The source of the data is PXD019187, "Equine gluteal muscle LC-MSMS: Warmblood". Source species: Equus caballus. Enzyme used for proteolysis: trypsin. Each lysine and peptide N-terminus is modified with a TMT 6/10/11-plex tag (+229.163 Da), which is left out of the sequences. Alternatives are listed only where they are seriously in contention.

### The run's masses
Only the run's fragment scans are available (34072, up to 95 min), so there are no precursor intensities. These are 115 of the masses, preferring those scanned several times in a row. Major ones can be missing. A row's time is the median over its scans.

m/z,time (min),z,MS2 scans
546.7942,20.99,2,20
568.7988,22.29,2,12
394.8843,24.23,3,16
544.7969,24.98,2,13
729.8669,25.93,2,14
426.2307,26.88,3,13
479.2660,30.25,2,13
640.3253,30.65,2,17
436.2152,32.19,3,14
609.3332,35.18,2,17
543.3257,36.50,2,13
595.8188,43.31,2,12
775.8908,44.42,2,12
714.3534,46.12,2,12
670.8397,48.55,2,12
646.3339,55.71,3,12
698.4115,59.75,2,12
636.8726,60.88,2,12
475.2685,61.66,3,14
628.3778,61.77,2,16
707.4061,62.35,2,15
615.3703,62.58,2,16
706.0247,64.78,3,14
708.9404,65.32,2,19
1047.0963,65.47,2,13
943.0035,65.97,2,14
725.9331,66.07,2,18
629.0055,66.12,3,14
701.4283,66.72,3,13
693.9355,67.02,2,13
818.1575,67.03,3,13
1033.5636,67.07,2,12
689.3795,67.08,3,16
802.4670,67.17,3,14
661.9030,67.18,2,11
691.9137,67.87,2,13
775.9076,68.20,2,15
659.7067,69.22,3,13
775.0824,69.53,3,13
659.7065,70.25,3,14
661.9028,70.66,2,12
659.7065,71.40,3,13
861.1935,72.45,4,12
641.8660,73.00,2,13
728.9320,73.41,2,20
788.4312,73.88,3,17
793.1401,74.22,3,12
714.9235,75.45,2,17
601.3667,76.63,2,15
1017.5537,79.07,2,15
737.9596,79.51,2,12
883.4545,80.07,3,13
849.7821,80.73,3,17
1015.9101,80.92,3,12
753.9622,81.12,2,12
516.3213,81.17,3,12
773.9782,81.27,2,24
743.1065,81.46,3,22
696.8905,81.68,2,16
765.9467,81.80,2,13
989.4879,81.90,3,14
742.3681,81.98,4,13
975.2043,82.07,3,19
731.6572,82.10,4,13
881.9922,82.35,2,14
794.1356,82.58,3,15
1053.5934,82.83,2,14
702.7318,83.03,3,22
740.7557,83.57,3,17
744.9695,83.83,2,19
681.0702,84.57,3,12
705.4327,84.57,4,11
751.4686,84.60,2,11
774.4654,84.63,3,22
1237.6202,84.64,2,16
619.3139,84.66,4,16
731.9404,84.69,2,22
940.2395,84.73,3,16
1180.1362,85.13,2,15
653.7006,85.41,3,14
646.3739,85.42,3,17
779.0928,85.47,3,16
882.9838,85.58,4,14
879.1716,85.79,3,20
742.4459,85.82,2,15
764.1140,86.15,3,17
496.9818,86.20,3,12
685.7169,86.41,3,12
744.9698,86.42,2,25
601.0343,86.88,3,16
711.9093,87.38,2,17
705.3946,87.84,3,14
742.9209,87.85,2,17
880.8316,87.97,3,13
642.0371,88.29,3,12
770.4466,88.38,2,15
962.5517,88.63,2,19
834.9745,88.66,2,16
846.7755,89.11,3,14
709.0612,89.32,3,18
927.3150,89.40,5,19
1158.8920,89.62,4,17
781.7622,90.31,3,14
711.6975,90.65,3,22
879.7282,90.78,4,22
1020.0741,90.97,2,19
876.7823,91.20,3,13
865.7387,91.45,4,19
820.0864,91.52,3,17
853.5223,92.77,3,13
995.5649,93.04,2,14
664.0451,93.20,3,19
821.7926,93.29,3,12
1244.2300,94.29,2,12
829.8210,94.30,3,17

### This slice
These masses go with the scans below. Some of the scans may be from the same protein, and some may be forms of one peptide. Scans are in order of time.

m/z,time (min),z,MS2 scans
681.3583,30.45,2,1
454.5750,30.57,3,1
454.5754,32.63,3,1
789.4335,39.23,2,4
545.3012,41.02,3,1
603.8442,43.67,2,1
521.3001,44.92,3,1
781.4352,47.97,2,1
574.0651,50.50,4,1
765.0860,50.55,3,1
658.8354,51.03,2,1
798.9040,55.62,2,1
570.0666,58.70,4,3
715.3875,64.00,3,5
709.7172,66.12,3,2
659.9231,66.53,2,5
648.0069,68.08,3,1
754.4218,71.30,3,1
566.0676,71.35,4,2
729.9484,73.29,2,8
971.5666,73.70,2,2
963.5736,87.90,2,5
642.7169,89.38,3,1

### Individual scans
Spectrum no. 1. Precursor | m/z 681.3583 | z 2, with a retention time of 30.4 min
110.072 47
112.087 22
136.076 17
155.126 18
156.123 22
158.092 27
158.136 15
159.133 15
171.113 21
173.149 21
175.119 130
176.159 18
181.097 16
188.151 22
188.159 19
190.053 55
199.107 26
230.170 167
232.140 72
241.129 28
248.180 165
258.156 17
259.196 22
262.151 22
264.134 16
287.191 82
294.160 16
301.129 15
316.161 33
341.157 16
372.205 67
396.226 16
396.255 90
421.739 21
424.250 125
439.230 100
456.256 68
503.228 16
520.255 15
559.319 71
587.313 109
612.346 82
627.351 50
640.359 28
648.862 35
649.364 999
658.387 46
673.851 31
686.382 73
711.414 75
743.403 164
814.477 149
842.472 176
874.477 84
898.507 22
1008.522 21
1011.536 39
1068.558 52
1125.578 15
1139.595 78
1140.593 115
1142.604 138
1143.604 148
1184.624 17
Identified fragments: 110.072 [Imm-H], 112.087 [Imm-R-NH3], 136.076 [Imm-Y], 158.092 [y1-NH3], 175.119 [y1], 230.170 [cleaved tag], 258.156 [y2-CH4SO], 259.196 [a1], 287.191 [b1], 372.205 [b5++], 396.255 [a2], 421.739 [b6++], 424.250 [b2], 456.256 [y4-CH4SO], 503.228 [y4-NH3], 520.255 [y4], 559.319 [a3], 587.313 [b3], 612.346 [y6-CH4SO], 649.364 [precursor-CH4SO++], 658.387 [a4], 686.382 [b4], 711.414 [y7-CH4SO], 743.403 [b5], 814.477 [a6], 842.472 [b6], 874.477 [y8-CH4SO], 1011.536 [y9-CH4SO]
Best hit: GHYVGVPTM(+15.99)R
How sure: very strong, 99%

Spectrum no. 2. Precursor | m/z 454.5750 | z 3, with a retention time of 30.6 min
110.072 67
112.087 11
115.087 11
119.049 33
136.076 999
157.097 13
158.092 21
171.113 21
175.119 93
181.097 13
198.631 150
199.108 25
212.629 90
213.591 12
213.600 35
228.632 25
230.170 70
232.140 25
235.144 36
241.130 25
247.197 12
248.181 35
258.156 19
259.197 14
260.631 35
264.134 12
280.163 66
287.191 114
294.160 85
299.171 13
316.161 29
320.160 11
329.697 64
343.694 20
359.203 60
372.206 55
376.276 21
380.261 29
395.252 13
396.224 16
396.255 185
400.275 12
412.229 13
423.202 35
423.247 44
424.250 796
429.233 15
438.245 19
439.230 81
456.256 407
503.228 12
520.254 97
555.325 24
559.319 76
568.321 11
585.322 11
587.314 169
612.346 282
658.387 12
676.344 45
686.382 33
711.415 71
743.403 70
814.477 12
Same neutral mass as scan 1, at another charge and at about the same time. The peaks in common include that scan's b1, b2, b3, b4, b5, b5++, y1 and y4.
Identified fragments: 110.072 [Imm-H], 112.087 [Imm-R-NH3], 136.076 [Imm-Y], 157.097 [VG internal], 158.092 [y1-NH3], 171.113 [PT-CO internal], 175.119 [y1], 181.097 [PT-H2O internal], 199.108 [PT internal], 212.629 [b2++], 228.632 [y4-CH4SO++], 230.170 [cleaved tag], 258.156 [y2-CH4SO], 259.197 [a1], 260.631 [y4++], 287.191 [b1], 294.160 [b3++], 320.160 [YVG internal], 343.694 [b4++], 359.203 [y3-CH4SO], 372.206 [b5++], 396.255 [a2], 423.202 [y3], 424.250 [b2], 456.256 [y4-CH4SO], 503.228 [y4-NH3], 520.254 [y4], 555.325 [y5-CH4SO], 559.319 [a3], 587.314 [b3], 612.346 [y6-CH4SO], 658.387 [a4], 676.344 [y6], 686.382 [b4], 711.415 [y7-CH4SO], 743.403 [b5]
Best hit: GHYVGVPTM(+15.99)R
How sure: very strong, 99%

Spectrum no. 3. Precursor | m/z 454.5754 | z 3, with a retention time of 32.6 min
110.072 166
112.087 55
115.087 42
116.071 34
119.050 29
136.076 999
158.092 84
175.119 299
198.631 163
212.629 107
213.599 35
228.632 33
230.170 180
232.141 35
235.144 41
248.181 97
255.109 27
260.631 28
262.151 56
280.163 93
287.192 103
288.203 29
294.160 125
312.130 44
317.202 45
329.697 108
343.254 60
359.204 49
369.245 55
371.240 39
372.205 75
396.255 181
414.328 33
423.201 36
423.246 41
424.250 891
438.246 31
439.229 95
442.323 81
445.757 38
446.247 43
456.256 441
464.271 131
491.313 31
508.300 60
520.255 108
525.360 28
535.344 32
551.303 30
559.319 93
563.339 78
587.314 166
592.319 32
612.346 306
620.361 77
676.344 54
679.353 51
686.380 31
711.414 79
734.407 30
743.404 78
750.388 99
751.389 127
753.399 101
The same precursor as scan 2, but 2 min later. Shared peaks include that scan's b4, b5, b5++, y1, y3, y4, y4++ and y6.
Identified fragments: 110.072 [Imm-H], 112.087 [Imm-R-NH3], 136.076 [Imm-Y], 158.092 [y1-NH3], 175.119 [y1], 212.629 [b2++], 228.632 [y4-CH4SO++], 230.170 [cleaved tag], 260.631 [y4++], 287.192 [b1], 294.160 [b3++], 359.204 [y3-CH4SO], 372.205 [b5++], 396.255 [a2], 423.201 [y3], 424.250 [b2], 456.256 [y4-CH4SO], 520.255 [y4], 559.319 [a3], 587.314 [b3], 612.346 [y6-CH4SO], 676.344 [y6], 686.380 [b4], 711.414 [y7-CH4SO], 743.404 [b5]
Best hit: GHYVGVPTM(+15.99)R
How sure: very strong, 99%

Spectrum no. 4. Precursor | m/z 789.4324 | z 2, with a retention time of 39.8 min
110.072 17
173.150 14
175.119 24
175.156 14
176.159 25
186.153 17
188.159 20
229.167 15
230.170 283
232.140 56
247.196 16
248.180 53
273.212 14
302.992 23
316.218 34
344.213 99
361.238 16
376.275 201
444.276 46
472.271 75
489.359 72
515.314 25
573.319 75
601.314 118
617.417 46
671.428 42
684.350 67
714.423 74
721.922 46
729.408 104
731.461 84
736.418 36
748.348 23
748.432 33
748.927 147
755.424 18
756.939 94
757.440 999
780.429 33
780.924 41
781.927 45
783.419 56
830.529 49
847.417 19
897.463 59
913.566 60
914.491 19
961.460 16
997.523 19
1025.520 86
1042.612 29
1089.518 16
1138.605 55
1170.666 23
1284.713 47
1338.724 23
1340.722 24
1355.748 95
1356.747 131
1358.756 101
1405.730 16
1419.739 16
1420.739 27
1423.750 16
Identified fragments: 230.170 [cleaved tag], 316.218 [a1], 344.213 [b1], 376.275 [y1], 444.276 [a2], 472.271 [b2], 489.359 [y2], 573.319 [a3], 601.314 [b3], 617.417 [y3], 684.350 [b4-CH4SO], 731.461 [y4], 748.348 [b4], 757.440 [precursor-CH4SO++], 780.429 [precursor-H2O++], 780.924 [precursor-NH3++], 783.419 [b5-CH4SO], 830.529 [y5], 847.417 [b5], 897.463 [b6-CH4SO], 913.566 [y6-CH4SO], 961.460 [b6], 1025.520 [b7-CH4SO], 1042.612 [y7-CH4SO], 1089.518 [b7], 1138.605 [b8-CH4SO], 1170.666 [y8-CH4SO]
Best hit: NQEM(+15.99)VNQIK
How sure: very strong, 99%

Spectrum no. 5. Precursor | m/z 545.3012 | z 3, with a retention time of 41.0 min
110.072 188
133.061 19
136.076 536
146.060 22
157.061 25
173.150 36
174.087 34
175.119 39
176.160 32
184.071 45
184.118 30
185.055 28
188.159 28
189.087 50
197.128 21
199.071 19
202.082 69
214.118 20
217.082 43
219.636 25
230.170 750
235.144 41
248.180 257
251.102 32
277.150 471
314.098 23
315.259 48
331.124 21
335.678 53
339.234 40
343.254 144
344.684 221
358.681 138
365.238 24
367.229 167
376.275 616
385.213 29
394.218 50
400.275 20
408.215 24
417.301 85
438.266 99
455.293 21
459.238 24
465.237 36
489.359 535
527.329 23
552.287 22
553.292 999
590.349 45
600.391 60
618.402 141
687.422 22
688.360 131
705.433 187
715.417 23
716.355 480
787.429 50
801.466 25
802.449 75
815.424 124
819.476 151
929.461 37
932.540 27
Identified fragments: 110.072 [Imm-H], 136.076 [Imm-Y], 174.087 [NS-CO internal], 184.071 [NS-H2O internal], 184.118 [b1++], 189.087 [SE-CO internal], 199.071 [SE-H2O internal], 202.082 [NS internal], 214.118 [VN internal], 217.082 [SE internal], 219.636 [b2++], 230.170 [cleaved tag], 277.150 [b3++], 331.124 [NSE internal], 339.234 [a1], 358.681 [b4++], 367.229 [b1], 376.275 [y1], 408.215 [b5++], 438.266 [b2], 465.237 [b6++], 489.359 [y2], 553.292 [b3], 600.391 [y3-H2O], 618.402 [y3], 687.422 [y4-H2O], 688.360 [a4], 705.433 [y4], 716.355 [b4], 787.429 [a5], 801.466 [y5-H2O], 802.449 [y5-NH3], 815.424 [b5], 819.476 [y5], 929.461 [b6]
Best hit: HADYVNSELK
How sure: very strong, 99%

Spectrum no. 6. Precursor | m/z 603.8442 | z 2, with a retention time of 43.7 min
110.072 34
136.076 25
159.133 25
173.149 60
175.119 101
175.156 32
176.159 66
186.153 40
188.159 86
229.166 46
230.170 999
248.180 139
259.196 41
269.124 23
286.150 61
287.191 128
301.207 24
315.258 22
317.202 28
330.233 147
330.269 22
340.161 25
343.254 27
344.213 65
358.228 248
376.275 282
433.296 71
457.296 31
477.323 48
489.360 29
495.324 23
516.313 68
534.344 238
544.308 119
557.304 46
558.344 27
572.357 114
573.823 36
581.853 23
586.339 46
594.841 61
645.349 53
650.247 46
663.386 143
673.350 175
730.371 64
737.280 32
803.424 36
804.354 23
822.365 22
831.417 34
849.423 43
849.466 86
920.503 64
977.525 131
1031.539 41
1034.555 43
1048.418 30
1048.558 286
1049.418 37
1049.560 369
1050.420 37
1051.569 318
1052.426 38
Identified fragments: 230.170 [cleaved tag], 259.196 [a1], 287.191 [b1], 330.233 [a2], 358.228 [b2], 376.275 [y1], 477.323 [y2], 516.313 [a3], 534.344 [y3], 544.308 [b3], 594.841 [precursor-H2O++], 663.386 [y4], 673.350 [b4], 730.371 [b5], 803.424 [a6], 831.417 [b6], 849.466 [y5], 920.503 [y6]
Best hit: GAWEGTK
How sure: very strong, 99%

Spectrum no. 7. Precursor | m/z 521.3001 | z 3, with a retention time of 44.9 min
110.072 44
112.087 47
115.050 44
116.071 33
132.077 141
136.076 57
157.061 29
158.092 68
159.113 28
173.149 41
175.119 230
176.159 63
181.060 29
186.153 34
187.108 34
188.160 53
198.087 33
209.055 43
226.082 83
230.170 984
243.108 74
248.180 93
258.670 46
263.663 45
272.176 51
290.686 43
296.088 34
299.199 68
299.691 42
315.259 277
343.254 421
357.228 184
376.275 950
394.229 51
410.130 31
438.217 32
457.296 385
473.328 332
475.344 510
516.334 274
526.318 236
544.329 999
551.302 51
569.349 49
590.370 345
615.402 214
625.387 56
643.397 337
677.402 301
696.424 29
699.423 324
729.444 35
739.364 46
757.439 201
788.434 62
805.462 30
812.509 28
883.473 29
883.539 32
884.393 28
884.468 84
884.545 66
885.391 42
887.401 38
Identified fragments: 159.113 [SV-CO internal], 187.108 [SV internal], 230.170 [cleaved tag], 243.108 [NQ internal], 315.259 [a1], 343.254 [b1], 376.275 [y1], 394.229 [y5-H2O++], 457.296 [b2], 475.344 [y2], 516.334 [a3], 526.318 [b3-H2O], 544.329 [b3], 590.370 [y3], 615.402 [a4], 625.387 [b4-H2O], 643.397 [b4], 677.402 [y4], 729.444 [a5], 757.439 [b5], 788.434 [y5-NH3], 805.462 [y5]
Best hit: INSVNQSDVK
How sure: very strong, 99%

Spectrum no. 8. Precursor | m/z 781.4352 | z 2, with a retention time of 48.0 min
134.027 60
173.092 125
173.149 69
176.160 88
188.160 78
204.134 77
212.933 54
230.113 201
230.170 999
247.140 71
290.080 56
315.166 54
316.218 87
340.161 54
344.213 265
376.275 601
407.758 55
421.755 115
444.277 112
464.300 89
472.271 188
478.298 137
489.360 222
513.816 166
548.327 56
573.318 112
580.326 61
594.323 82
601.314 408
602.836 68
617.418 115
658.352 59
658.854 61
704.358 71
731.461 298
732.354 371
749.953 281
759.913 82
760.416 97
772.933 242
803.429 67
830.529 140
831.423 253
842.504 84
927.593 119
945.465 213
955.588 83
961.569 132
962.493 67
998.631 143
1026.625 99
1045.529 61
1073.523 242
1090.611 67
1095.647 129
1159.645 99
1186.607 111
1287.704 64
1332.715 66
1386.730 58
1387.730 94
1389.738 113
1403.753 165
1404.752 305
Against scan 4, this peptide measures about 15.99 Da lighter. The peaks in common include that scan's b1, b2, b3, y1, y2, y3, y4 and y5. Moved by the same mass: that scan's b4 to 732.354, b5 to 831.423, b6 to 945.465, b7 to 1073.523.
Identified fragments: 230.170 [cleaved tag], 316.218 [a1], 344.213 [b1], 376.275 [y1], 444.277 [a2], 472.271 [b2], 489.360 [y2], 573.318 [a3], 601.314 [b3], 617.418 [y3], 704.358 [a4], 731.461 [y4], 732.354 [b4], 772.933 [precursor-NH3++], 803.429 [a5], 830.529 [y5], 831.423 [b5], 945.465 [b6], 961.569 [y6], 1045.529 [a7], 1073.523 [b7], 1090.611 [y7], 1186.607 [b8]
Best hit: NQEMVNQIK
How sure: very strong, 99%

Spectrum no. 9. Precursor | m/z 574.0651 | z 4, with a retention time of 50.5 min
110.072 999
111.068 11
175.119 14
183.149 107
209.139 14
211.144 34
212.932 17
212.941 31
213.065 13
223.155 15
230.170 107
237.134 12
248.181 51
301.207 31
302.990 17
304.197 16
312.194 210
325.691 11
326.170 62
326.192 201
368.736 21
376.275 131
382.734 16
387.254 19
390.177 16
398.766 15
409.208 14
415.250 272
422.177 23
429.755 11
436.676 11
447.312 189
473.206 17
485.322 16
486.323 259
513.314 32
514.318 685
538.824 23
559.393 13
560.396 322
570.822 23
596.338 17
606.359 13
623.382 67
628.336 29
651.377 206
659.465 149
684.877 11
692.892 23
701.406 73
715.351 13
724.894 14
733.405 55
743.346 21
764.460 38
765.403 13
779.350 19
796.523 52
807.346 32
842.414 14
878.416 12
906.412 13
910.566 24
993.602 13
Identified fragments: 110.072 [Imm-H], 183.149 [IP-CO internal], 209.139 [VH-CO internal], 211.144 [IP internal], 230.170 [cleaved tag], 237.134 [VH internal], 301.207 [b1], 304.197 [y6+++], 326.170 [PID internal], 326.192 [b4++], 376.275 [y1], 382.734 [b5++], 387.254 [a2], 398.766 [y5++], 415.250 [b2], 447.312 [y2], 473.206 [PIDM(+15.99) internal], 486.323 [a3], 514.318 [b3], 560.396 [y3], 623.382 [a4], 651.377 [b4], 659.465 [y4], 733.405 [y11-CH4SO++], 764.460 [b5], 765.403 [y11++], 796.523 [y5], 910.566 [y6], 993.602 [y7-CH4SO]
Best hit: ANVHIPIDM(+15.99)M(+15.99)NHVLAK
How sure: very strong, 99%

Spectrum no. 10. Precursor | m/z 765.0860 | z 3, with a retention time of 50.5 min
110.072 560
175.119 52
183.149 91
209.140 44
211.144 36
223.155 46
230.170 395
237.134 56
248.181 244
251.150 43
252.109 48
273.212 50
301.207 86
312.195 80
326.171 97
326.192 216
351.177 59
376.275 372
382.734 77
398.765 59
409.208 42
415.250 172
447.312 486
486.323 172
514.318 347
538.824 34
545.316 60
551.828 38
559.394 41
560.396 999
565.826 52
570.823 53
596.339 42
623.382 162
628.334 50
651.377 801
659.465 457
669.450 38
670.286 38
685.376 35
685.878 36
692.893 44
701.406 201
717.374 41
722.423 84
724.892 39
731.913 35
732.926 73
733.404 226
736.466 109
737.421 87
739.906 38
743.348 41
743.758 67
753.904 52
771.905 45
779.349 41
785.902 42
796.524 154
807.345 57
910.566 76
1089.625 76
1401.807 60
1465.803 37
Same neutral mass as scan 9, at another charge and at about the same time. The peaks in common include scan 9's b5++, y1, y2, y3, y4, y5, y5++ and y6.
Identified fragments: 110.072 [Imm-H], 183.149 [IP-CO internal], 209.140 [VH-CO internal], 211.144 [IP internal], 223.155 [HI-CO internal], 230.170 [cleaved tag], 237.134 [VH internal], 251.150 [HI internal], 252.109 [NH internal], 273.212 [a1], 301.207 [b1], 326.171 [PID internal], 326.192 [b4++], 351.177 [NVH internal], 376.275 [y1], 382.734 [b5++], 398.765 [y5++], 415.250 [b2], 447.312 [y2], 486.323 [a3], 514.318 [b3], 545.316 [b8++], 560.396 [y3], 623.382 [a4], 651.377 [b4], 659.465 [y4], 743.758 [precursor-CH4SO+++], 796.524 [y5], 910.566 [y6], 1089.625 [b8], 1465.803 [y11-CH4SO]
Best hit: ANVHIPIDM(+15.99)M(+15.99)NHVLAK
How sure: very strong, 99%

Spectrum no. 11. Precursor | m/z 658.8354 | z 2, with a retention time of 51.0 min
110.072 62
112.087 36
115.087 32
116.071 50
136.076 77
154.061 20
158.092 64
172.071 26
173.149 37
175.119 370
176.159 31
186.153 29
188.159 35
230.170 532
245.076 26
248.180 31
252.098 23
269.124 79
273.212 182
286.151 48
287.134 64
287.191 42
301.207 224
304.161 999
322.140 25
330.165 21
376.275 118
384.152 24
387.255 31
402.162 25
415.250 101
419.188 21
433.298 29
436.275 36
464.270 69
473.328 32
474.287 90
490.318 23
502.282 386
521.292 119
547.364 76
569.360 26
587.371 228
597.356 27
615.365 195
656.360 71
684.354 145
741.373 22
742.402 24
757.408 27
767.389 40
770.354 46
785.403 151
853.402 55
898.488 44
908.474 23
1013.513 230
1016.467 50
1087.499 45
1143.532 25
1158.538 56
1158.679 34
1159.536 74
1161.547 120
Identified fragments: 112.087 [Imm-R-NH3], 136.076 [Imm-Y], 158.092 [y1-NH3], 175.119 [y1], 230.170 [cleaved tag], 245.076 [DE internal], 273.212 [a1], 286.151 [y2-H2O], 287.134 [y2-NH3], 301.207 [b1], 304.161 [y2], 322.140 [GYT internal], 330.165 [TLD internal], 384.152 [YGY internal], 402.162 [y3-NH3], 419.188 [y3], 436.275 [a2], 464.270 [b2], 521.292 [b3], 656.360 [a4], 684.354 [b4], 757.408 [a5], 767.389 [b5-H2O], 785.403 [b5], 853.402 [y7], 898.488 [b6], 1013.513 [b7], 1016.467 [y8]
Best hit: AYGYTLDER
How sure: very strong, 99%

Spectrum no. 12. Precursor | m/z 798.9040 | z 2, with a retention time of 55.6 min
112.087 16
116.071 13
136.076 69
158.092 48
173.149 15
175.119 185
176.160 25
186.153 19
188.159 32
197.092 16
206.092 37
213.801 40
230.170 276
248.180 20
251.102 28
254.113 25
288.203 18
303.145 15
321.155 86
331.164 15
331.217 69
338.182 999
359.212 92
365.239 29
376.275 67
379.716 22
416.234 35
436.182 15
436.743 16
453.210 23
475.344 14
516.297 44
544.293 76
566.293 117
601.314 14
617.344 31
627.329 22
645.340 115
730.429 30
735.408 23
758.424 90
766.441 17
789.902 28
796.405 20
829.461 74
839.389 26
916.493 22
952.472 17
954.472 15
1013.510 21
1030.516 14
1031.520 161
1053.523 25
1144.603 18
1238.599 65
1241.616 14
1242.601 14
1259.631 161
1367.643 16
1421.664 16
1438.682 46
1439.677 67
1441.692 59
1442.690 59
Identified fragments: 112.087 [Imm-R-NH3], 136.076 [Imm-Y], 158.092 [y1-NH3], 175.119 [y1], 230.170 [cleaved tag], 321.155 [y2-NH3], 331.217 [a1], 338.182 [y2], 359.212 [b1], 416.234 [b2], 436.182 [y3-NH3], 453.210 [y3], 516.297 [a3], 544.293 [b3], 566.293 [y4], 617.344 [a4], 627.329 [b4-H2O], 645.340 [b4], 730.429 [a5], 758.424 [b5], 789.902 [precursor-H2O++], 829.461 [b6], 839.389 [y7], 916.493 [b7], 952.472 [y8], 1013.510 [b8-H2O], 1031.520 [b8], 1053.523 [y9], 1144.603 [b9], 1238.599 [y11], 1241.616 [b10-H2O], 1242.601 [b10-NH3], 1259.631 [b10]
Best hit: EGQTLASDIDYR
How sure: very strong, 99%

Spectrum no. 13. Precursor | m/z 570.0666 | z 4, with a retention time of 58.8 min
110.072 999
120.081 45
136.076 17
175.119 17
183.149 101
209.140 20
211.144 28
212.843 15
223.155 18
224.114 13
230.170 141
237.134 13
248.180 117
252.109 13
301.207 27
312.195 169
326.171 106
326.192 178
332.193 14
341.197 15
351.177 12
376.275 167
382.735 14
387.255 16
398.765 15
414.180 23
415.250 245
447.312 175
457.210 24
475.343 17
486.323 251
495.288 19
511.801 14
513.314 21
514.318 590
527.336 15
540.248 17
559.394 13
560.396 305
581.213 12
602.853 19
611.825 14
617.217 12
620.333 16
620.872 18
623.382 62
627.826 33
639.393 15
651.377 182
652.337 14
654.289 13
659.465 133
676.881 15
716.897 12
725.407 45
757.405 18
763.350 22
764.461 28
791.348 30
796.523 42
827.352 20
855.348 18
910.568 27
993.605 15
Relative to scan 9, the neutral mass is about 15.99 Da lighter. Shared peaks include scan 9's b5++, y1, y2, y3, y4, y5, y5++ and y6. Shifted by that mass, divided by the ion's charge: scan 9's y11++ to 757.405.
Identified fragments: 110.072 [Imm-H], 183.149 [IP-CO internal], 209.140 [VH-CO internal], 211.144 [IP internal], 224.114 [NH-CO internal], 230.170 [cleaved tag], 237.134 [VH internal], 252.109 [NH internal], 301.207 [b1], 326.171 [PID internal], 326.192 [b4++], 351.177 [NVH internal], 376.275 [y1], 382.735 [b5++], 387.255 [a2], 398.765 [y5++], 415.250 [b2], 447.312 [y2], 486.323 [a3], 514.318 [b3], 560.396 [y3], 623.382 [a4], 651.377 [b4], 652.337 [y9++], 659.465 [y4], 725.407 [y11-CH4SO++], 757.405 [y11++], 764.461 [b5], 796.523 [y5], 910.568 [y6]
Best hit: ANVHIPIDM(+15.99)MNHVLAK
How sure: weak, 55%
Also possible: ANVHIPIDMM(+15.99)NHVLAK [weak, 40%]
Same sequence; the site is what is uncertain.

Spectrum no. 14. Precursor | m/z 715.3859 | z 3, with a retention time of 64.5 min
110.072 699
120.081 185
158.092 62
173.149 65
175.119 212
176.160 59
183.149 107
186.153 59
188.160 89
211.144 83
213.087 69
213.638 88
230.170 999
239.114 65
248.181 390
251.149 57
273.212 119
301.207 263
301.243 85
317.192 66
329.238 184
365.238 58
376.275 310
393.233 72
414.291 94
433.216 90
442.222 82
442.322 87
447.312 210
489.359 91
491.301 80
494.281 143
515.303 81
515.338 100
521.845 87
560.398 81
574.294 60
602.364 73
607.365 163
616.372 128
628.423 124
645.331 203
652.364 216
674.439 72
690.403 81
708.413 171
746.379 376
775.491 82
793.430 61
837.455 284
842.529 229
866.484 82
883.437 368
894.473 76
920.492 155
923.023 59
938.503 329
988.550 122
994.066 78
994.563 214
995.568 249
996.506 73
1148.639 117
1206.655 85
Identified fragments: 110.072 [Imm-H], 158.092 [y1-NH3], 175.119 [y1], 230.170 [cleaved tag], 317.192 [y3], 365.238 [a1], 393.233 [b1], 433.216 [y8-H2O++], 442.222 [y8++], 494.281 [b2], 574.294 [y5], 607.365 [b3], 645.331 [y6], 690.403 [b4-H2O], 708.413 [b4], 746.379 [y7], 837.455 [b5], 883.437 [y8], 920.492 [b6-H2O], 938.503 [b6], 1148.639 [b8], 1206.655 [y11]
Best hit: YTLTETPLLHTAQEAAR
How sure: very strong, 99%

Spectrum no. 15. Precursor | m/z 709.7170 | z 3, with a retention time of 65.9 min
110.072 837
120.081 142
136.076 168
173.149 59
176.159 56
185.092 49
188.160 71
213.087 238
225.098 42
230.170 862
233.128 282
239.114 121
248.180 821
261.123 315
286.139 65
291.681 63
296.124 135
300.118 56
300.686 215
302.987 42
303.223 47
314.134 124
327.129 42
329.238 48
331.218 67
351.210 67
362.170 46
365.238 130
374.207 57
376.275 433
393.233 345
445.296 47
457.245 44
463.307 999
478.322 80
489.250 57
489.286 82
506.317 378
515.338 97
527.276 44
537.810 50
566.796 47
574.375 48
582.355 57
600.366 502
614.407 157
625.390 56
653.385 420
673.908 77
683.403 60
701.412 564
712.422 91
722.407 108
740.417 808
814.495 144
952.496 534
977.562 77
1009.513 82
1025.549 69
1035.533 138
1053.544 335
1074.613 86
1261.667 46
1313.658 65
Identified fragments: 110.072 [Imm-H], 120.081 [Imm-F], 136.076 [Imm-Y], 185.092 [SP internal], 213.087 [PD internal], 225.098 [HS internal], 230.170 [cleaved tag], 233.128 [PY-CO internal], 239.114 [TH internal], 261.123 [PY internal], 291.681 [y3-H2O++], 296.124 [PDT-H2O internal], 300.118 [SPD internal], 300.686 [y3++], 314.134 [PDT internal], 351.210 [y4++], 362.170 [TPY internal], 365.238 [a1], 374.207 [PYI internal], 376.275 [y1], 393.233 [b1], 445.296 [y2-H2O], 463.307 [y2], 478.322 [a2], 489.286 [y6++], 506.317 [b2], 537.810 [y7++], 582.355 [y3-H2O], 600.366 [y3], 625.390 [a3], 653.385 [b3], 683.403 [y4-H2O], 701.412 [y4], 712.422 [a4], 722.407 [b4-H2O], 740.417 [b4], 814.495 [y5], 952.496 [b6], 977.562 [y6], 1025.549 [a7], 1035.533 [b7-H2O], 1053.544 [b7], 1074.613 [y7], 1313.658 [b9]
Best hit: YIFSPDTPYITHSK
How sure: very strong, 99%

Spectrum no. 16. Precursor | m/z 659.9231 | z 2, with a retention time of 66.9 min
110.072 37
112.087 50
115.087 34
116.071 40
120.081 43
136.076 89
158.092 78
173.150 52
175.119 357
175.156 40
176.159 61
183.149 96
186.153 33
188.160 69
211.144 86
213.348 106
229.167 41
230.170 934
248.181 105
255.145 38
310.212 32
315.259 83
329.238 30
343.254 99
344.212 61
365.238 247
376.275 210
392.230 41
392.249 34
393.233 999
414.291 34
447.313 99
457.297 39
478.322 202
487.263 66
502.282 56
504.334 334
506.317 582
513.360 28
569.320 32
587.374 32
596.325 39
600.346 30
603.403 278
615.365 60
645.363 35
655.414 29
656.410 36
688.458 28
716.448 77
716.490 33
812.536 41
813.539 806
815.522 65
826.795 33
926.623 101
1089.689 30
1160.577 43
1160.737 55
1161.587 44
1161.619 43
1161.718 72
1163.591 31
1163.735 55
Identified fragments: 136.076 [Imm-Y], 183.149 [IP-CO internal], 211.144 [IP internal], 230.170 [cleaved tag], 310.212 [PIV internal], 365.238 [a1], 376.275 [y1], 393.233 [b1], 447.313 [y2], 478.322 [a2], 504.334 [y3], 506.317 [b2], 603.403 [y4], 688.458 [a4], 716.448 [b4], 716.490 [y5], 813.539 [y6], 815.522 [b5], 926.623 [y7]
Best hit: YIPIVGAK
How sure: very strong, 99%

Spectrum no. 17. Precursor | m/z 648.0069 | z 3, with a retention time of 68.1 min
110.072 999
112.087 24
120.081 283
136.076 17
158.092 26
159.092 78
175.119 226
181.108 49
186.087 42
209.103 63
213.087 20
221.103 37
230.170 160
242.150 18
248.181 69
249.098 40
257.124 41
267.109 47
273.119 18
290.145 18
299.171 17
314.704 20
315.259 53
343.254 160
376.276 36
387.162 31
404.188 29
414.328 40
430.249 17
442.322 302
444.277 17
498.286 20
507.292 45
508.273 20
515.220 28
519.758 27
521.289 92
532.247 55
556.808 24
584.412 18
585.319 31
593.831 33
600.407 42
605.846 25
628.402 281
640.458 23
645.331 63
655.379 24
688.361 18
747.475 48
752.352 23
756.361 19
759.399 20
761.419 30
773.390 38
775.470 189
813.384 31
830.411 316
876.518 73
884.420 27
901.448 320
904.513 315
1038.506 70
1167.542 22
Identified fragments: 110.072 [Imm-H], 112.087 [Imm-R-NH3], 120.081 [Imm-F], 158.092 [y1-NH3], 159.092 [Imm-W], 175.119 [y1], 181.108 [HA-CO internal], 186.087 [GQ internal], 209.103 [HA internal], 230.170 [cleaved tag], 242.150 [QI internal], 249.098 [EH-H2O internal], 257.124 [AGQ internal], 267.109 [EH internal], 273.119 [y2-NH3], 290.145 [y2], 299.171 [GQI internal], 315.259 [a1], 343.254 [b1], 387.162 [y3-NH3], 404.188 [y3], 414.328 [a2], 442.322 [b2], 515.220 [y4-NH3], 519.758 [y9++], 521.289 [b6++], 532.247 [y4], 556.808 [b7++], 585.319 [b8++], 600.407 [a3], 628.402 [b3], 645.331 [y5], 747.475 [a4], 756.361 [y6-NH3], 773.390 [y6], 775.470 [b4], 813.384 [y7-NH3], 830.411 [y7], 876.518 [a5], 884.420 [y8-NH3], 901.448 [y8], 904.513 [b5], 1038.506 [y9], 1167.542 [y10]
Best hit: LVWFEHAGQIQNDR
How sure: very strong, 99%

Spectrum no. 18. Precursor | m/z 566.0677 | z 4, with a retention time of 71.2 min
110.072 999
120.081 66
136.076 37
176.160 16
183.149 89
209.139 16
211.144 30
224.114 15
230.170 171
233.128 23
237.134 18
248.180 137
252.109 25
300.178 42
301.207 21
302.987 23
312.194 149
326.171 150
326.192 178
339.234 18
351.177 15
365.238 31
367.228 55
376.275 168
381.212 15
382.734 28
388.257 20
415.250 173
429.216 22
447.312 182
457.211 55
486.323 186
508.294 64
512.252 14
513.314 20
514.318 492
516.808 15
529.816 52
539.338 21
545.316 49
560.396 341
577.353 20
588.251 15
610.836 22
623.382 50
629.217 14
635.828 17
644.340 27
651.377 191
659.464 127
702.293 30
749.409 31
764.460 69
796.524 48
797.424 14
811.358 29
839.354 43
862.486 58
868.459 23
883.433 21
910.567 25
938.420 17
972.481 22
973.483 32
Relative to scan 9, this peptide measures about 31.99 Da lighter. Shared peaks include scan 9's b5, b5++, y1, y2, y3, y4, y5 and y6. Shifted by that mass, divided by the ion's charge: scan 9's y11++ to 749.409.
Identified fragments: 110.072 [Imm-H], 183.149 [IP-CO internal], 209.139 [VH-CO internal], 211.144 [IP internal], 224.114 [NH-CO internal], 230.170 [cleaved tag], 237.134 [VH internal], 252.109 [NH internal], 301.207 [b1], 326.171 [PID internal], 326.192 [b4++], 351.177 [NVH internal], 376.275 [y1], 382.734 [b5++], 415.250 [b2], 447.312 [y2], 457.211 [PIDM internal], 486.323 [a3], 514.318 [b3], 545.316 [b8++], 560.396 [y3], 588.251 [PIDMM internal], 610.836 [b9++], 623.382 [a4], 635.828 [y9-NH3++], 644.340 [y9++], 651.377 [b4], 659.464 [y4], 702.293 [PIDMMN internal], 749.409 [y11++], 764.460 [b5], 796.524 [y5], 910.567 [y6]
Best hit: ANVHIPIDMMNHVLAK
How sure: very strong, 99%

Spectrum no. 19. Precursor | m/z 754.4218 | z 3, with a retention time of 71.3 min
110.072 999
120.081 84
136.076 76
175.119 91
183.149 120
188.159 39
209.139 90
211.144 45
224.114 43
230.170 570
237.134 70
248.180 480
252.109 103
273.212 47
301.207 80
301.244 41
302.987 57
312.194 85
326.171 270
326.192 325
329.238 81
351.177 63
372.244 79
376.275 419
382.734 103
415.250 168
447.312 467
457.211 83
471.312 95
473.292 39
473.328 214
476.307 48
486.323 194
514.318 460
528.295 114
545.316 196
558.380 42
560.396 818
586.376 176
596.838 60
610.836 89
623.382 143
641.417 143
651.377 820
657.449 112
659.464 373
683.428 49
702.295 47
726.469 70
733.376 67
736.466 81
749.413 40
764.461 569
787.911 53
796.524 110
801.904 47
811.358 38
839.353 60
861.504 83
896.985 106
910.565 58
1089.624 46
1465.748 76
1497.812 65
Same neutral mass as scan 18, at another charge and at about the same time. The peaks in common include that scan's b9++, y1, y2, y3, y4, y5, y6 and y11++.
Identified fragments: 110.072 [Imm-H], 183.149 [IP-CO internal], 209.139 [VH-CO internal], 211.144 [IP internal], 224.114 [NH-CO internal], 230.170 [cleaved tag], 237.134 [VH internal], 252.109 [NH internal], 273.212 [a1], 301.207 [b1], 326.171 [PID internal], 326.192 [b4++], 351.177 [NVH internal], 376.275 [y1], 382.734 [b5++], 415.250 [b2], 447.312 [y2], 457.211 [PIDM internal], 486.323 [a3], 514.318 [b3], 545.316 [b8++], 560.396 [y3], 610.836 [b9++], 623.382 [a4], 651.377 [b4], 659.464 [y4], 702.295 [PIDMMN internal], 733.376 [b11++], 736.466 [a5], 749.413 [y11++], 764.461 [b5], 796.524 [y5], 801.904 [b12++], 910.565 [y6], 1089.624 [b8], 1465.748 [b11], 1497.812 [y11]
Best hit: ANVHIPIDMMNHVLAK
How sure: very strong, 99%

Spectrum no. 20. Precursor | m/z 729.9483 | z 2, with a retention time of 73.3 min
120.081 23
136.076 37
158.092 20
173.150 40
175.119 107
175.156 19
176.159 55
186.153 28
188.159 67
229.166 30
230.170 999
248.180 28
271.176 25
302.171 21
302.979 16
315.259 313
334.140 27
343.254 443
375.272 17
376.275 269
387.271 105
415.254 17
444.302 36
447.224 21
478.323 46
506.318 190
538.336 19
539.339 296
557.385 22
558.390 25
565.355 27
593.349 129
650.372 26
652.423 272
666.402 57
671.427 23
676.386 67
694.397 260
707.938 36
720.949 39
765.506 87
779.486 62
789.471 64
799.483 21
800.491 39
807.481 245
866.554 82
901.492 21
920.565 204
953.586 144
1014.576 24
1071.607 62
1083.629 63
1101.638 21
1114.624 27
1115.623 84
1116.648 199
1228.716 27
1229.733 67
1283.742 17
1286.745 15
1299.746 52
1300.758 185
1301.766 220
Identified fragments: 136.076 [Imm-Y], 230.170 [cleaved tag], 302.171 [STI internal], 315.259 [a1], 343.254 [b1], 376.275 [y1], 415.254 [STIL internal], 478.323 [a2], 506.318 [b2], 539.339 [y2], 565.355 [a3], 593.349 [b3], 652.423 [y3], 666.402 [a4], 676.386 [b4-H2O], 694.397 [b4], 720.949 [precursor-H2O++], 765.506 [y4], 779.486 [a5], 789.471 [b5-H2O], 807.481 [b5], 866.554 [y5], 920.565 [b6], 953.586 [y6], 1083.629 [b7], 1116.648 [y7]
Best hit: LYSTILYK
How sure: very strong, 99%
Probably co-isolated: ITLNQVGDVLR (2+), giving 175.119 [y1], 387.271 [y3], 444.302 [b2], 557.385 [b3], 671.427 [b4], 799.483 [b5], 1114.624 [y10]

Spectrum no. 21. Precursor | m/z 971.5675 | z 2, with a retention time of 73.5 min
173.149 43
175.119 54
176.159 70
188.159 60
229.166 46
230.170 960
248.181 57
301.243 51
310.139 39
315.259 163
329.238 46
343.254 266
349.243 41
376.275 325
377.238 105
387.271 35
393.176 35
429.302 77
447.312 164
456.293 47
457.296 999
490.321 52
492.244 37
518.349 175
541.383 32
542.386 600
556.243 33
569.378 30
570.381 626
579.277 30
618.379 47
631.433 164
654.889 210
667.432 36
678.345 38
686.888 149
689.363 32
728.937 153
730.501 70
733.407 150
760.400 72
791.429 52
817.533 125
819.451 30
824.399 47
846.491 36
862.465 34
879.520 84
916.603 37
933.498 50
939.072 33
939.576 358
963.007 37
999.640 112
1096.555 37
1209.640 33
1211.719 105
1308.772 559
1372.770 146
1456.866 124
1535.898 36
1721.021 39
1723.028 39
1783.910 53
Identified fragments: 230.170 [cleaved tag], 310.139 [PPD internal], 315.259 [a1], 343.254 [b1], 376.275 [y1], 429.302 [a2], 447.312 [y2], 457.296 [b2], 518.349 [y3], 542.386 [a3], 556.243 [PPDM(+15.99)V internal], 570.381 [b3], 631.433 [y4], 654.889 [y11-CH4SO++], 667.432 [b4], 686.888 [y11++], 730.501 [y5], 817.533 [y6], 879.520 [b6], 916.603 [y7], 939.576 [precursor-CH4SO++], 999.640 [y8-CH4SO], 1211.719 [y10-CH4SO], 1308.772 [y11-CH4SO], 1372.770 [y11], 1535.898 [y13-CH4SO]
Best hit: INIPPDM(+15.99)VSVLAAK
How sure: very strong, 99%
Probably co-isolated: FLQDIYNSNNQK (2+), giving 490.321 [b2], 618.379 [b3], 733.407 [b4], 819.451 [y5], 846.491 [b5], 933.498 [y6], 1096.555 [y7], 1209.640 [y8]

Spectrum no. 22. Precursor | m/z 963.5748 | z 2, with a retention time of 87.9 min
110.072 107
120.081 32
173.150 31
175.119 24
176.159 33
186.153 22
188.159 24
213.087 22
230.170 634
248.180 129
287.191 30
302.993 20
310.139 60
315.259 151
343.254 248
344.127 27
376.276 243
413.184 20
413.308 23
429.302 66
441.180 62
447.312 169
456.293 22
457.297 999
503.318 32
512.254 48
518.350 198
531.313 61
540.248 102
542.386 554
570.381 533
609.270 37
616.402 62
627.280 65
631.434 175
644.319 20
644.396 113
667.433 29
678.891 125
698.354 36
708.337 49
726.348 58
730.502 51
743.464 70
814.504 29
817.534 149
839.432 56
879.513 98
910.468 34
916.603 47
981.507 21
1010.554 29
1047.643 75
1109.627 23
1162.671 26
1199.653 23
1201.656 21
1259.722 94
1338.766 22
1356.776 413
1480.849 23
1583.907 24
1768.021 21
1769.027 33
Compared with scan 21, the neutral mass is about 15.99 Da lighter. Recurring here: that scan's b6, y1, y2, y3, y4, y5, y6 and y7. Moved by the same mass, divided by the ion's charge: that scan's y11 to 1356.776, y11++ to 678.891.
Identified fragments: 213.087 [PD internal], 230.170 [cleaved tag], 310.139 [PPD internal], 315.259 [a1], 343.254 [b1], 344.127 [PDM internal], 376.276 [y1], 429.302 [a2], 441.180 [PPDM internal], 447.312 [y2], 457.297 [b2], 518.350 [y3], 540.248 [PPDMV internal], 542.386 [a3], 570.381 [b3], 627.280 [PPDMVS internal], 631.434 [y4], 667.433 [b4], 678.891 [y11++], 730.502 [y5], 817.534 [y6], 879.513 [b6], 916.603 [y7], 1010.554 [b7], 1047.643 [y8], 1109.627 [b8], 1162.671 [y9], 1259.722 [y10], 1338.766 [y11-H2O], 1356.776 [y11], 1583.907 [y13]
Best hit: INIPPDMVSVLAAK
How sure: very strong, 99%

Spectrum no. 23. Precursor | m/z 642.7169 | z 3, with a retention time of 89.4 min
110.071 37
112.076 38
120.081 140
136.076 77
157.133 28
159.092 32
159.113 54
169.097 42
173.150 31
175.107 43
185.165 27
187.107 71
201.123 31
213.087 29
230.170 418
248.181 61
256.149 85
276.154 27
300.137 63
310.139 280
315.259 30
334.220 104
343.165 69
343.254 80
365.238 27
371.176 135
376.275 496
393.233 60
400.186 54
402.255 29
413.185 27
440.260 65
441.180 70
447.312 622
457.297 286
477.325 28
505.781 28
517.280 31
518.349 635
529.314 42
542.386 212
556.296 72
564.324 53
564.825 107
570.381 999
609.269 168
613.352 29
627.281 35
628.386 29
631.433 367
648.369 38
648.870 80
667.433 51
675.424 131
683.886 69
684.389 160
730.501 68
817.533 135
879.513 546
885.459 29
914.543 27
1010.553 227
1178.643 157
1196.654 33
Same neutral mass as scan 22, at another charge. Shared peaks include scan 22's b6, b7, y1, y2, y3, y4, y5 and y6.
Identified fragments: 159.113 [VS-CO internal], 169.097 [VS-H2O internal], 187.107 [VS internal], 213.087 [PD internal], 230.170 [cleaved tag], 310.139 [PPD internal], 315.259 [a1], 343.254 [b1], 376.275 [y1], 441.180 [PPDM internal], 447.312 [y2], 457.297 [b2], 518.349 [y3], 542.386 [a3], 570.381 [b3], 627.281 [PPDMVS internal], 631.433 [y4], 667.433 [b4], 730.501 [y5], 817.533 [y6], 879.513 [b6], 1010.553 [b7], 1178.643 [b9-H2O], 1196.654 [b9]
Best hit: INIPPDMVSVLAAK
How sure: very strong, 99%

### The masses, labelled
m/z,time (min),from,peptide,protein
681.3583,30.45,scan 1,GHYVGVPTM(+15.99)R,NEB
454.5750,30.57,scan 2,GHYVGVPTM(+15.99)R,NEB
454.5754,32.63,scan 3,GHYVGVPTM(+15.99)R,NEB
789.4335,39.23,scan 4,NQEM(+15.99)VNQIK,NEB
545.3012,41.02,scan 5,HADYVNSELK,NEB
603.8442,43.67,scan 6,GAWEGTK,NEB
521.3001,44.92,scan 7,INSVNQSDVK,NEB
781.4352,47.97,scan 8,NQEMVNQIK,NEB
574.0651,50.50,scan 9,ANVHIPIDM(+15.99)M(+15.99)NHVLAK,NEB
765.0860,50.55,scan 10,ANVHIPIDM(+15.99)M(+15.99)NHVLAK,NEB
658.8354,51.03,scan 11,AYGYTLDER,NEB
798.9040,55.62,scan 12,EGQTLASDIDYR,NEB
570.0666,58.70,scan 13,ANVHIPIDM(+15.99)MNHVLAK (site uncertain),NEB
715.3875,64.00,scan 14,YTLTETPLLHTAQEAAR,NEB
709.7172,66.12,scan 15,YIFSPDTPYITHSK,NEB
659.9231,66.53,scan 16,YIPIVGAK,NEB
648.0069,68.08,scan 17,LVWFEHAGQIQNDR,NEB
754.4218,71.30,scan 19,ANVHIPIDMMNHVLAK,NEB
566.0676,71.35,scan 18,ANVHIPIDMMNHVLAK,NEB
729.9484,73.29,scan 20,LYSTILYK,NEB
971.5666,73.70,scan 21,INIPPDM(+15.99)VSVLAAK,NEB
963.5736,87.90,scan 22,INIPPDMVSVLAAK,NEB
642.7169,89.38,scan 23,INIPPDMVSVLAAK,NEB

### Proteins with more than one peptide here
- Scans 1, 2, 3, 4, 5, 6, 7, 8, 9, 10, 11, 12, 13, 14, 15, 16, 17, 18, 19, 20, 21, 22 and 23: 14 peptides of Nebulin (NEB, F6U1P4). These scans cover residues 5401-5417, 5469-5478, 5483-5496, 5509-5534, 5590-5598, 5624-5633, 5646-5659, 5664-5705 and 5753-5768 of its 8067 residues.